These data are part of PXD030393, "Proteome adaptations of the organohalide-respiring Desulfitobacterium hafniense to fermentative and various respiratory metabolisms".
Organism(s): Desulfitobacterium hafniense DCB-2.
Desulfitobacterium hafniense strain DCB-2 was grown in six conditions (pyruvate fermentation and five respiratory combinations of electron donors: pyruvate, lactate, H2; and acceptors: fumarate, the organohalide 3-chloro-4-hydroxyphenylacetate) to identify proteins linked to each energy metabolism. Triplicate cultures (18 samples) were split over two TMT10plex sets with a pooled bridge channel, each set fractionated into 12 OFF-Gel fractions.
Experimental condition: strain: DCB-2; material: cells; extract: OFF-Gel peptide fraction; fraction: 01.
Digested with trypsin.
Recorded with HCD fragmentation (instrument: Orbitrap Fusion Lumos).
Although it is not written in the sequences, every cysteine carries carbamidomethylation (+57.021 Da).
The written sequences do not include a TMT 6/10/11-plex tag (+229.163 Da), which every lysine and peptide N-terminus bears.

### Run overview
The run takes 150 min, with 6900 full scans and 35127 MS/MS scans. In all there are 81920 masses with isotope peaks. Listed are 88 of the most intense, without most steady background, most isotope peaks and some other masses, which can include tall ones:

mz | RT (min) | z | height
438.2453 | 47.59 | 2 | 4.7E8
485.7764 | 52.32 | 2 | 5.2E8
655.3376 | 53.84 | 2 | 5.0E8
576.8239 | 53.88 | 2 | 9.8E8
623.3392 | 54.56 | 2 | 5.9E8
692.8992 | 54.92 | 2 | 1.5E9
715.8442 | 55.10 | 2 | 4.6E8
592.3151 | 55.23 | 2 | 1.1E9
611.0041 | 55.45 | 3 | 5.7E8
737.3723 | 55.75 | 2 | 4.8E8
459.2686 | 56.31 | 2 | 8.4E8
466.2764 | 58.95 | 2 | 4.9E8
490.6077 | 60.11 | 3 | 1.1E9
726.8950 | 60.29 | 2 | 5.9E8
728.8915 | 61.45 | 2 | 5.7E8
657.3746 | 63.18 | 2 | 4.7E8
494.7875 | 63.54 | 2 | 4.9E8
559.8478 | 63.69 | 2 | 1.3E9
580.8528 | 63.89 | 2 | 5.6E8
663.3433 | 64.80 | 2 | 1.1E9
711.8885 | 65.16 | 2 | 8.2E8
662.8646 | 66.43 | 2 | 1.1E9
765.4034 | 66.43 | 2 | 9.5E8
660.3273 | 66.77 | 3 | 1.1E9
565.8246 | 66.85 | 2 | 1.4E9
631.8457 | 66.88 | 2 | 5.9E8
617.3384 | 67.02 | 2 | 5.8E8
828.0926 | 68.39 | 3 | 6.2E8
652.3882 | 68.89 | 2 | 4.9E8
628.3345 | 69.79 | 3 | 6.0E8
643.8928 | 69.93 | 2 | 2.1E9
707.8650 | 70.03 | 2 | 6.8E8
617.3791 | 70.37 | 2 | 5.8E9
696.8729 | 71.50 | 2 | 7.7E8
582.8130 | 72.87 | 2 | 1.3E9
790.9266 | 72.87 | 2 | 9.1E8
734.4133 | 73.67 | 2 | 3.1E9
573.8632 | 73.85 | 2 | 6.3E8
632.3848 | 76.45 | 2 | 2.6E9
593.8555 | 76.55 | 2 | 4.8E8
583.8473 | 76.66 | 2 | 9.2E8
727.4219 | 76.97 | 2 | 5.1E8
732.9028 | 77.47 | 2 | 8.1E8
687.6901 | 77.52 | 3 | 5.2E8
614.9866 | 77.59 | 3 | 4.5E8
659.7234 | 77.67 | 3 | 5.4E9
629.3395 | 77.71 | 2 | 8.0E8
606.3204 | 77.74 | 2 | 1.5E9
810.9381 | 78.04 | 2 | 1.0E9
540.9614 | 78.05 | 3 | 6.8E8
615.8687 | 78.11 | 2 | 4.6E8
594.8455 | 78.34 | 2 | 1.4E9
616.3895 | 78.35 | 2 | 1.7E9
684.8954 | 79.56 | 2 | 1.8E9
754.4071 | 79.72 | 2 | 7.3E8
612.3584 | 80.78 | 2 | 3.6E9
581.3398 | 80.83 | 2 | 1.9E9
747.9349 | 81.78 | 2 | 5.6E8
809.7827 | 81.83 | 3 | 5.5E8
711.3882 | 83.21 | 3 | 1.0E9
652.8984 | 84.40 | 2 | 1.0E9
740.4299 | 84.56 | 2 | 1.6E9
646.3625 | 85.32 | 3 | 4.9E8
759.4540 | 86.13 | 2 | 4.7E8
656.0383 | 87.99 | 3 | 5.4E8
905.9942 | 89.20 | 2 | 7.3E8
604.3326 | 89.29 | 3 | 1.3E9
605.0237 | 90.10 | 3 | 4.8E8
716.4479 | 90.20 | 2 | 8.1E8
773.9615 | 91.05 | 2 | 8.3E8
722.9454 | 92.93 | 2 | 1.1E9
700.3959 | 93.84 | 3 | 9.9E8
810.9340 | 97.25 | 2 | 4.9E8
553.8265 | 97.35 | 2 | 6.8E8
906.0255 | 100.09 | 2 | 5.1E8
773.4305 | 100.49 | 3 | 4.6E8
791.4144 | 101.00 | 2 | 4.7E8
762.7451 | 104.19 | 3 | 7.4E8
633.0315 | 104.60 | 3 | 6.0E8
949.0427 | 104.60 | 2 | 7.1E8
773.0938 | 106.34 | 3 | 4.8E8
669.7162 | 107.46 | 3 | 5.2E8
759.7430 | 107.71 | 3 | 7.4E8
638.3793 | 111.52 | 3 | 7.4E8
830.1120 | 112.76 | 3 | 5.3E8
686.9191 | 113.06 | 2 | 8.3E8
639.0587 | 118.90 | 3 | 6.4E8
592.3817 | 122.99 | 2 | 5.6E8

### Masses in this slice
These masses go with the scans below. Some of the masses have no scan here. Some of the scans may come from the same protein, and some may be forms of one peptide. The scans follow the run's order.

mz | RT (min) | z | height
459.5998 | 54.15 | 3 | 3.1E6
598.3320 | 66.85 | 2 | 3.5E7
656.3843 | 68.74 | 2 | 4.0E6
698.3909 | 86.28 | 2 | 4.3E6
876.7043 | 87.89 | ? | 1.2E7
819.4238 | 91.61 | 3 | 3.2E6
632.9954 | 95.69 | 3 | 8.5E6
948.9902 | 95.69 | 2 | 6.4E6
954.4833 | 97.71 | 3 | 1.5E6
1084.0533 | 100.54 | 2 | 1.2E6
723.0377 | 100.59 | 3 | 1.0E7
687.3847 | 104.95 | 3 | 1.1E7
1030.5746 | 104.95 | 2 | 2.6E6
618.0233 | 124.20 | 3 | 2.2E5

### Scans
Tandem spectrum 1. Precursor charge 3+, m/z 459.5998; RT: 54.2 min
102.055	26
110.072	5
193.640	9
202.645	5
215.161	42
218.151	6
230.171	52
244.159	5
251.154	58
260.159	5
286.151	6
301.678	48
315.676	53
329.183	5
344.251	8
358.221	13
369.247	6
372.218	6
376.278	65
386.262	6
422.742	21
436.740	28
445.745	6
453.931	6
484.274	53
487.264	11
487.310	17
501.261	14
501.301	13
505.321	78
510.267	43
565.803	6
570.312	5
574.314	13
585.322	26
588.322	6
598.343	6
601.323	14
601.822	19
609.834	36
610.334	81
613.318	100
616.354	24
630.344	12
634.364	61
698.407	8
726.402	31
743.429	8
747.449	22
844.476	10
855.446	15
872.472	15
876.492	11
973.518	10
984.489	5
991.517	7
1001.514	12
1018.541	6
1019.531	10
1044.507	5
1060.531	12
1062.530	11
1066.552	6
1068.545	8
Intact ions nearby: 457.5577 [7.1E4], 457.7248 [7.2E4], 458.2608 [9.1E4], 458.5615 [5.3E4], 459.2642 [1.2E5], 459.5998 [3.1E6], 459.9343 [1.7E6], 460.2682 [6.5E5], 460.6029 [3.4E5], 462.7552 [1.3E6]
Top hit: RDELEEK 99%
Peak identities:
imm(E)	102.06
b1(2+)	193.64
whole tag	230.17
y2-18(2+)	244.16
b2(2+)	251.15
b3(2+)	315.68
b4(2+)	372.22
y1	376.28
b5(2+)	436.74
b2-17	484.27
y2-18	487.31
b6(2+)	501.26
b2	501.30
y2	505.32
b3-17	613.32
y3-18	616.35
b3	630.34
y3	634.36
b4-17	726.40
b4	743.43
y4	747.45
a5	844.48
b5-17	855.45
b5	872.47
y5	876.49
a6	973.52
b6-17	984.49
y6	991.52
b6	1001.51

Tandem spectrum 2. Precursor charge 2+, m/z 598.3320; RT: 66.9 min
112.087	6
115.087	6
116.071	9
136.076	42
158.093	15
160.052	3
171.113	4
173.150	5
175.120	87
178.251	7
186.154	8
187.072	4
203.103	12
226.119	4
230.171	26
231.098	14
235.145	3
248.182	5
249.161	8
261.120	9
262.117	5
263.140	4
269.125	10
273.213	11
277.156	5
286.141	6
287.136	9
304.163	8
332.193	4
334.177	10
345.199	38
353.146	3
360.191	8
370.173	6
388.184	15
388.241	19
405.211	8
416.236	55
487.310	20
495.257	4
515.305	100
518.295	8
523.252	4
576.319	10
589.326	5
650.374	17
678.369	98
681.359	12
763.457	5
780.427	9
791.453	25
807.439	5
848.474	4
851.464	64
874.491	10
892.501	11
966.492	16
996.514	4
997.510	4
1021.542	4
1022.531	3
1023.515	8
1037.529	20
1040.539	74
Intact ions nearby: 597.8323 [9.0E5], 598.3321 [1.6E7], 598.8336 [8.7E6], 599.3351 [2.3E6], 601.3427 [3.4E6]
Top hit: DAVYITER 99%
Peak identities:
imm(R-17)	112.09
imm(Y)	136.08
y1-17	158.09
int(AV)	171.11
y1	175.12
int(TE-28)	203.10
whole tag	230.17
int(TE)	231.10
int(VY-28)	235.15
int(YI-28)	249.16
int(VY)	263.14
int(YI)	277.16
y2-17	287.14
y2	304.16
int(AVY)	334.18
b1	345.20
y3-17	388.18
a2	388.24
y3	405.21
b2	416.24
a3	487.31
b3	515.31
y4	518.30
precursor-18(2+)	589.33
a4	650.37
b4	678.37
y5	681.36
a5	763.46
y6	780.43
b5	791.45
y7	851.46
b6-18	874.49
b6	892.50
b7	1021.54

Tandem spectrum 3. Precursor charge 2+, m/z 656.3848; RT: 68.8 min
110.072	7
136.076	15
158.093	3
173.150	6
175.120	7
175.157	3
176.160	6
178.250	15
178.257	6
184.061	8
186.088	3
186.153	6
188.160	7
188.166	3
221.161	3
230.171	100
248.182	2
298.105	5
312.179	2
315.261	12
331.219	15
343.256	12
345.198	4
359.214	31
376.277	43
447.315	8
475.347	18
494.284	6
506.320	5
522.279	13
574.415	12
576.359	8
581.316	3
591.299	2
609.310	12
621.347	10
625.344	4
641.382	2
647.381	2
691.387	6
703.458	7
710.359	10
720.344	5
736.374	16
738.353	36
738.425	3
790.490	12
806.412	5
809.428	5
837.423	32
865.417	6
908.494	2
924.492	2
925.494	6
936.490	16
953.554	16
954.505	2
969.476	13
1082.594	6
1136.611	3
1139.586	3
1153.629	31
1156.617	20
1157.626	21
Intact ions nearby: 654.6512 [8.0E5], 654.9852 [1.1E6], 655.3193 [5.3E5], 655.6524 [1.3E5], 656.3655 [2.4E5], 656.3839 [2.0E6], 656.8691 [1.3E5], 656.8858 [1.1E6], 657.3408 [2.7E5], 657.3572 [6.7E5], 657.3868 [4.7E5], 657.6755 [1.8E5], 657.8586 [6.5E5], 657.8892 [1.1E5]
Top hit: EYSEVVK 99%
Peak identities:
imm(Y)	136.08
whole tag	230.17
a1	331.22
b1	359.21
y1	376.28
y2	475.35
a2	494.28
b2	522.28
y3	574.42
a3	581.32
b3-18	591.30
b3	609.31
precursor-18(2+)	647.38
y4	703.46
a4	710.36
b4-18	720.34
b4	738.35
y5	790.49
a5	809.43
b5	837.42
a6	908.49
b6	936.49
y6	953.55

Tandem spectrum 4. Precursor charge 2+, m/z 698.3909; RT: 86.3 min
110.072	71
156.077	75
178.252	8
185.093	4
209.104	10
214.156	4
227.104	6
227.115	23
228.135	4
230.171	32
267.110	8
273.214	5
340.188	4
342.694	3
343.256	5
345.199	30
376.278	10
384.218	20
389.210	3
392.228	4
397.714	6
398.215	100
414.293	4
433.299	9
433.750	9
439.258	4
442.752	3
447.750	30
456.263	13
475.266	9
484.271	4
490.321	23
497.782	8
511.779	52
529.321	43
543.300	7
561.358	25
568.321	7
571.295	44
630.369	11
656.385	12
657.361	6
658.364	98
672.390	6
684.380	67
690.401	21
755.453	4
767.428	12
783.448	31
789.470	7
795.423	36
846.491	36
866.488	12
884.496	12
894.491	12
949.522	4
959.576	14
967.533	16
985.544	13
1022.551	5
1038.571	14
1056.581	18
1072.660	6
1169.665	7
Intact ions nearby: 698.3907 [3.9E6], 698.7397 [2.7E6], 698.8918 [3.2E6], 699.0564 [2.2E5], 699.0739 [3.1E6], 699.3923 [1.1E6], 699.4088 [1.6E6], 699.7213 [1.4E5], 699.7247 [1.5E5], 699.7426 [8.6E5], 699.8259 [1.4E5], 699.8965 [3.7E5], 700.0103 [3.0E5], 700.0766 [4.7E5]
Top hit: DPEIVTTALAH 99%
Peak identities:
imm(H)	110.07
y1	156.08
y2-18	209.10
y2	227.12
whole tag	230.17
int(PEI)	340.19
b1	345.20
int(PEIV)	439.26
a3	543.30
b3	571.30
a4	656.39
b4	684.38
a5	755.45
b5	783.45
b6-18	866.49
b6	884.50
b7-18	967.53
b7	985.54
b8-18	1038.57
b8	1056.58
b9	1169.67

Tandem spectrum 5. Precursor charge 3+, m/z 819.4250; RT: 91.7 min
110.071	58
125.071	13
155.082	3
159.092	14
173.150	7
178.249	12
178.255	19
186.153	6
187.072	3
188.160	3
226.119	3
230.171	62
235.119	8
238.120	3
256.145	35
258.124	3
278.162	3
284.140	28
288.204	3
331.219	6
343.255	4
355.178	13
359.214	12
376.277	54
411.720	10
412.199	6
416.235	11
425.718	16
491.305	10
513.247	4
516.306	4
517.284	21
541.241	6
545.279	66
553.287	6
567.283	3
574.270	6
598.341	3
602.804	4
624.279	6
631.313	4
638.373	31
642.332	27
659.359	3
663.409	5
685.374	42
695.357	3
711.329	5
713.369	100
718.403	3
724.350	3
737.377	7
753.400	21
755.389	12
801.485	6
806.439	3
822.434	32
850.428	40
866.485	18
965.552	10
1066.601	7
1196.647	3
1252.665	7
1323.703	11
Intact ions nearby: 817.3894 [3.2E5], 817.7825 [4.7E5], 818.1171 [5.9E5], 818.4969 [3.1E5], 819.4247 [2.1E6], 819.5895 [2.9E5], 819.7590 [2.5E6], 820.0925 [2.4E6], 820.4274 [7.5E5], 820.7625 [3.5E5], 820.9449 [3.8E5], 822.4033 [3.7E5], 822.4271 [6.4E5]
Top hit: EGEPAHPWAGETVIDFDK 99%
Peak identities:
imm(H)	110.07
imm(W)	159.09
int(GE)	187.07
whole tag	230.17
int(HP)	235.12
int(PW-28)	256.15
int(WA)	258.12
int(PW)	284.14
a1	331.22
int(PWA)	355.18
b1	359.21
y1	376.28
int(PWAG)	412.20
b2	416.24
b6(2+)	425.72
y2	491.31
a3	517.28
int(PWAGE)	541.24
b3	545.28
b8(2+)	567.28
b9(2+)	602.80
b10(2+)	631.31
y3	638.37
b4	642.33
a5	685.37
b5-18	695.36
b5	713.37
y4	753.40
y11(2+)	755.39
a6	822.43
b6	850.43
y5	866.49
y6	965.55
y7	1066.60
y9	1252.67
y10	1323.70

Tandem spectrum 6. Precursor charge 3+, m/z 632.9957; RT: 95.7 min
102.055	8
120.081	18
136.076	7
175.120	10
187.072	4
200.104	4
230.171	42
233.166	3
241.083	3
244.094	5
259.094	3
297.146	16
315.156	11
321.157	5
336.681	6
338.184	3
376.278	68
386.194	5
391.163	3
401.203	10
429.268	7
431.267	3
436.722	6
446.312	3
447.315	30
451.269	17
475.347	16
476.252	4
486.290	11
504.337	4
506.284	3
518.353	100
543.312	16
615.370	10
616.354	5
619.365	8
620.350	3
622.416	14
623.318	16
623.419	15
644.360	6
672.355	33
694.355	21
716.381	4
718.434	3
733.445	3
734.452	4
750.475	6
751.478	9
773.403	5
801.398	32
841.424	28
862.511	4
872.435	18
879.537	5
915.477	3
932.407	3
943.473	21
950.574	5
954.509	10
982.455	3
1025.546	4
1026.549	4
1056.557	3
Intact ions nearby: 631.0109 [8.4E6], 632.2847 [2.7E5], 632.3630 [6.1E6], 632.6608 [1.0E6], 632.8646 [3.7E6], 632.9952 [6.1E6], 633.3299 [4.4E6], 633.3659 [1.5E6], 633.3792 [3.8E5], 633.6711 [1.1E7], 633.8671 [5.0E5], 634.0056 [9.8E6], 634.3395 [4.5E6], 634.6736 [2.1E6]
Top hit: AGAGGEEAALFAGDLYR 99%
Peak identities:
imm(E)	102.06
imm(F)	120.08
imm(Y)	136.08
y1	175.12
whole tag	230.17
int(GGE)	244.09
y2-17	321.16
y2	338.18
int(FAGD)	391.16
b3	429.27
y3	451.27
b4	486.29
b5	543.31
y5	623.32
a6	644.36
b6	672.36
y6	694.36
a7	773.40
b7	801.40
y7	841.42
b8	872.44
a9	915.48
b9	943.47
y8	954.51
y9	1025.55
y9 13C	1026.55
b10	1056.56

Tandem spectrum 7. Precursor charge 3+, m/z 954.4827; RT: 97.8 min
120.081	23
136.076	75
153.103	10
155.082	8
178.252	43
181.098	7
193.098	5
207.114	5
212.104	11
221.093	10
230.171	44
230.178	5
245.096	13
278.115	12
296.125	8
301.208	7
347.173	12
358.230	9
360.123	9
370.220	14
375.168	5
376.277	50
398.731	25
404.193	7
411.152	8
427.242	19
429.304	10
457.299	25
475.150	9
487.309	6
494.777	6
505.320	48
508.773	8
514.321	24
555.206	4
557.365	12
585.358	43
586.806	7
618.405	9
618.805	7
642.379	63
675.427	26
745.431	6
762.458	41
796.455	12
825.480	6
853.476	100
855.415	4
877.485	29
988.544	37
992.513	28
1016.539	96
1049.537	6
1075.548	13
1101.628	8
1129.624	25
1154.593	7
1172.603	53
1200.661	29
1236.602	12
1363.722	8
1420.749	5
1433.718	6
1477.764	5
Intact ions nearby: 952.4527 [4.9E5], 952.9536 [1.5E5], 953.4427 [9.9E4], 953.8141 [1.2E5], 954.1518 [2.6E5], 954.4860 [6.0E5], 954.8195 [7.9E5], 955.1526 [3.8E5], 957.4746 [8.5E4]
Top hit: AGVGAGPGGYIAYGGFPM[Oxidation]DDSGIEK as its M+1 isotope 85%; AGVGAGPGGYIAYGGFP[Oxidation]MDDSGIEK as its M+1 isotope 15%
The fragments leave the site open.
Peak identities (first sequence):
imm(F)	120.08
imm(Y)	136.08
int(GP)	155.08
int(GY-28)	193.10
int(GPG)	212.10
int(GY)	221.09
whole tag	230.17
int(PM[Oxidation])	245.10
int(GGY)	278.12
b1	301.21
b2	358.23
int(PM[Oxidation]D)	360.12
int(PGGY)	375.17
y1	376.28
a3	429.30
b3	457.30
int(PM[Oxidation]DD)	475.15
y2-18	487.31
y2	505.32
b4	514.32
a5	557.37
b5	585.36
y9-64(2+)	586.81
y3	618.41
y9(2+)	618.81
b6	642.38
y4	675.43
y5-17	745.43
y5	762.46
b8	796.46
a9	825.48
b9	853.48
y6	877.49
a10	988.54
y7	992.51
b10	1016.54
y8-64	1075.55
a11	1101.63
b11	1129.62
y9-64	1172.60
b12	1200.66
y9	1236.60
b13	1363.72
b14	1420.75
y12-64	1433.72
b15	1477.76

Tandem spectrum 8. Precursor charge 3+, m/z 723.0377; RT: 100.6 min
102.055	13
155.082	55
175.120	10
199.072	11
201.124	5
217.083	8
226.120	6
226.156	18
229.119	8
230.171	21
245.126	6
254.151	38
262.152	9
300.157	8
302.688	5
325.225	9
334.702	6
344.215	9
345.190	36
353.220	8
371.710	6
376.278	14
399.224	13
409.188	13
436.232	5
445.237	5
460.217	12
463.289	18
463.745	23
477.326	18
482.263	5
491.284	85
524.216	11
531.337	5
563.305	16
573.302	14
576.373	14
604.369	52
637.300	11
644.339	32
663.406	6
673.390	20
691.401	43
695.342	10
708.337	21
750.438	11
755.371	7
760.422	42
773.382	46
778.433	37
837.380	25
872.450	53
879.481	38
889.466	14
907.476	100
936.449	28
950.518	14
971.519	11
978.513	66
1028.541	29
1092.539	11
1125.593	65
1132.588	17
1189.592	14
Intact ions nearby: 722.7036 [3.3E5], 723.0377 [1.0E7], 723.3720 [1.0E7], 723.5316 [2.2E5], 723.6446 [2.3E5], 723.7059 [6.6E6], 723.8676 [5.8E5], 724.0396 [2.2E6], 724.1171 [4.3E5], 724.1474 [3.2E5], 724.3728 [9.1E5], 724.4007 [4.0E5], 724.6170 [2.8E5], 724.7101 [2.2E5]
Top hit: GGFISSEAPGVVEALDM[Oxidation]SR 99%
Peak identities:
imm(E)	102.06
int(PG)	155.08
y1	175.12
int(SE-18)	199.07
int(IS)	201.12
int(SE)	217.08
int(APG)	226.12
int(VE)	229.12
whole tag	230.17
y2-17	245.13
int(PGV)	254.15
y2	262.15
int(VEA)	300.16
b2	344.22
y3-64	345.19
int(PGVV)	353.22
int(VVEA)	399.22
y3	409.19
y8-17(2+)	460.22
a3	463.29
int(PGVVE)	482.26
b3	491.28
y4	524.22
y5-64	573.30
a4	576.37
b4	604.37
y5	637.30
y6-64	644.34
a5	663.41
b5-18	673.39
b5	691.40
y13(2+)	695.34
y6	708.34
a6	750.44
b6-18	760.42
y7-64	773.38
b6	778.43
y7	837.38
y8-64	872.45
a7	879.48
b7-18	889.47
b7	907.48
y8	936.45
a8	950.52
y9-64	971.52
b8	978.51
y10-64	1028.54
y10	1092.54
y11-64	1125.59
b10	1132.59
y11	1189.59

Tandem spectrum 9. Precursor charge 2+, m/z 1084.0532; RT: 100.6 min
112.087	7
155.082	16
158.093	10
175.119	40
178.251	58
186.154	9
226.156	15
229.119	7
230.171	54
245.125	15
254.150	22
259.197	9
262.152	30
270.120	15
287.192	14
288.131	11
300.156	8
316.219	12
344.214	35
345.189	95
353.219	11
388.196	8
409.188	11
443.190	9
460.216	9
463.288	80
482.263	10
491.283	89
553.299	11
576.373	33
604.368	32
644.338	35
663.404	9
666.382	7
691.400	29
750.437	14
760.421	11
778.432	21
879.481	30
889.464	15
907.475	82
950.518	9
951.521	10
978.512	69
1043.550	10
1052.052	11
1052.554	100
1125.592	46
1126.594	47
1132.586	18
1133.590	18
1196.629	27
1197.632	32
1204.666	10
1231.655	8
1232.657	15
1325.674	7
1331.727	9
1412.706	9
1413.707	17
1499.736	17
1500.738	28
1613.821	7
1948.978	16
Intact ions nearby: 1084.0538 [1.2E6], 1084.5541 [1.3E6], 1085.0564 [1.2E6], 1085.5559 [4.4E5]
The same neutral mass as scan 8, at another charge and at about the same time. Shared peaks include that scan's b5, b6, b7, b8, b10, y1, y2 and y3.
Top hit: GGFISSEAPGVVEALDM[Oxidation]SR 99%
Peak identities:
imm(R-17)	112.09
y1-17	158.09
y1	175.12
whole tag	230.17
y2-17	245.13
int(PGV)	254.15
a1	259.20
y2	262.15
b1	287.19
int(VEA)	300.16
a2	316.22
b2	344.21
y3-64	345.19
int(PGVV)	353.22
y3	409.19
y4-64	460.22
a3	463.29
int(PGVVE)	482.26
b3	491.28
int(PGVVEA)	553.30
a4	576.37
b4	604.37
y6-64	644.34
a5	663.40
b5	691.40
a6	750.44
b6-18	760.42
b6	778.43
a7	879.48
b7-18	889.46
b7	907.48
a8	950.52
a8 13C	951.52
b8	978.51
precursor-64(2+)	1052.05
y11-64	1125.59
y11-64 13C	1126.59
b10	1132.59
b10 13C	1133.59
y12-64	1196.63
y12-64 13C	1197.63
b11	1231.66
y13-64	1325.67
y14-64	1412.71
y15-64	1499.74
y15-64 13C	1500.74

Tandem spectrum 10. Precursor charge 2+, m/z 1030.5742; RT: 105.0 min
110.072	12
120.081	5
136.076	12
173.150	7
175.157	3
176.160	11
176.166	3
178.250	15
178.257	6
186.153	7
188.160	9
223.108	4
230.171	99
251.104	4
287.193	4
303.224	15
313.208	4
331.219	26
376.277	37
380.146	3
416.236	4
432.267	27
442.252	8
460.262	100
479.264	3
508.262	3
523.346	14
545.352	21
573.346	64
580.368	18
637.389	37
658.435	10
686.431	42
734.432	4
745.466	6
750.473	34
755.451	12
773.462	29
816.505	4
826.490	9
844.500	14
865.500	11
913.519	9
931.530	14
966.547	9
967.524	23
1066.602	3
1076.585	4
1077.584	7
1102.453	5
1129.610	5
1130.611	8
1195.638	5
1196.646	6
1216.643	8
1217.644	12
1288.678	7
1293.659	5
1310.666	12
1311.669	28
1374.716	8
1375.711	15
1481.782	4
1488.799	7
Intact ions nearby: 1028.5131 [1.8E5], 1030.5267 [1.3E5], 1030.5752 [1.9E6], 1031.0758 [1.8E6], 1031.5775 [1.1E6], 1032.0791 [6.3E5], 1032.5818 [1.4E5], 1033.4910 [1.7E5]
Top hit: TELLSASYTDIGGFK 99%
Peak identities:
imm(F)	120.08
imm(Y)	136.08
int(SY-28)	223.11
whole tag	230.17
int(SY)	251.10
a1	303.22
b1	331.22
y1	376.28
int(YTD)	380.15
a2	432.27
b2-18	442.25
b2	460.26
y2	523.35
a3	545.35
b3	573.35
y3	580.37
y4	637.39
a4	658.44
b4	686.43
a5	745.47
y5	750.47
b5-18	755.45
b5	773.46
a6	816.51
b6-18	826.49
b6	844.50
y6	865.50
b7-18	913.52
b7	931.53
y7	966.55
b8-18	1076.59
y8	1129.61
b9	1195.64
b9 13C	1196.65
y9	1216.64
y9 13C	1217.64
b10	1310.67
y11	1374.72

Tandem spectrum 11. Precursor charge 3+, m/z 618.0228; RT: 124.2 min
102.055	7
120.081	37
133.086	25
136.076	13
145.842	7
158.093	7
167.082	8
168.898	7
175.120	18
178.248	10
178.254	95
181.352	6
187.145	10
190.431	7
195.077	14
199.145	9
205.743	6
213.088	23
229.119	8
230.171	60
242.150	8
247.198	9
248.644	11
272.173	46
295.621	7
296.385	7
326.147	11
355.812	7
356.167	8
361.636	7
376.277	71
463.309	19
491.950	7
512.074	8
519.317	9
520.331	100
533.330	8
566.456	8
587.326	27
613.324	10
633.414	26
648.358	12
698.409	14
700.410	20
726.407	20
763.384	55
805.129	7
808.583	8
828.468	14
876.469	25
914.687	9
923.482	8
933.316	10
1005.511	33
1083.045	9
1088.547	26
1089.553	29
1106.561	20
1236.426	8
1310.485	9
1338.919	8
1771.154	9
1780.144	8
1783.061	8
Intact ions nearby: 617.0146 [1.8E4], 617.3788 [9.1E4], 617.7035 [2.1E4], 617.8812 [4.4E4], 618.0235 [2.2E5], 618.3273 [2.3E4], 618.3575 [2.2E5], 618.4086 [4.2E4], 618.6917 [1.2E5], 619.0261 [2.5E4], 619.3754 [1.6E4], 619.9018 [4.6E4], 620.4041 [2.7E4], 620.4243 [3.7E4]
Top hit: W[Trp->Kynurenin]LDDLETLLGSK 90%
Peak identities:
imm(E)	102.06
whole tag	230.17
y1	376.28
y2	463.31
y3	520.33
b2	533.33
y4	633.41
b3	648.36
b4	763.38
b5	876.47
b6	1005.51
b7-18	1088.55
b7-18 13C	1089.55
b7	1106.56

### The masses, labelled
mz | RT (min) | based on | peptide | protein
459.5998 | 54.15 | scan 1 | RDELEEK | prfA
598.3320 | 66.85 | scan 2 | DAVYITER | Nickel-dependent hydrogenase large subunit (B8G2D8)
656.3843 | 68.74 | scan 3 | EYSEVVK | prfA
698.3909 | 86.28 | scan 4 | DPEIVTTALAH | Nickel-dependent hydrogenase large subunit (B8G2D8)
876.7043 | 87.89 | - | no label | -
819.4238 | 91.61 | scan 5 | EGEPAHPWAGETVIDFDK | Nickel-dependent hydrogenase large subunit (B8G2D8)
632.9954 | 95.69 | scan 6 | AGAGGEEAALFAGDLYR | prfA
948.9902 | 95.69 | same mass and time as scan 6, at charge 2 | AGAGGEEAALFAGDLYR | prfA
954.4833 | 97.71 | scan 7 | AGVGAGPGGYIAYGGFPM[Oxidation]DDSGIEK as its M+1 isotope (site uncertain) | Nickel-dependent hydrogenase large subunit (B8G2D8)
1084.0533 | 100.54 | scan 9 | GGFISSEAPGVVEALDM[Oxidation]SR | Nickel-dependent hydrogenase large subunit (B8G2D8)
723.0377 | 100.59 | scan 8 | GGFISSEAPGVVEALDM[Oxidation]SR | Nickel-dependent hydrogenase large subunit (B8G2D8)
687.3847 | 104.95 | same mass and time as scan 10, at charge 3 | TELLSASYTDIGGFK | prfA
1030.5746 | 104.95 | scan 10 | TELLSASYTDIGGFK | prfA
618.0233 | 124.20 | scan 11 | W[Trp->Kynurenin]LDDLETLLGSK | Nickel-dependent hydrogenase large subunit (B8G2D8)

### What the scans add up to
- Scans 1, 3, 6 and 10: 4 peptides of Peptide chain release factor 1 (prfA, B8FZ76). These scans cover residues 50-56, 88-94, 116-132 and 145-159 of its 355 residues.
- Scans 2, 4, 5, 7, 8, 9 and 11: 6 peptides of Nickel-dependent hydrogenase large subunit (Dhaf_3270, B8G2D8). These scans cover residues 52-59, 164-174, 252-276, 280-298, 310-327 and 394-405 of its 517 residues.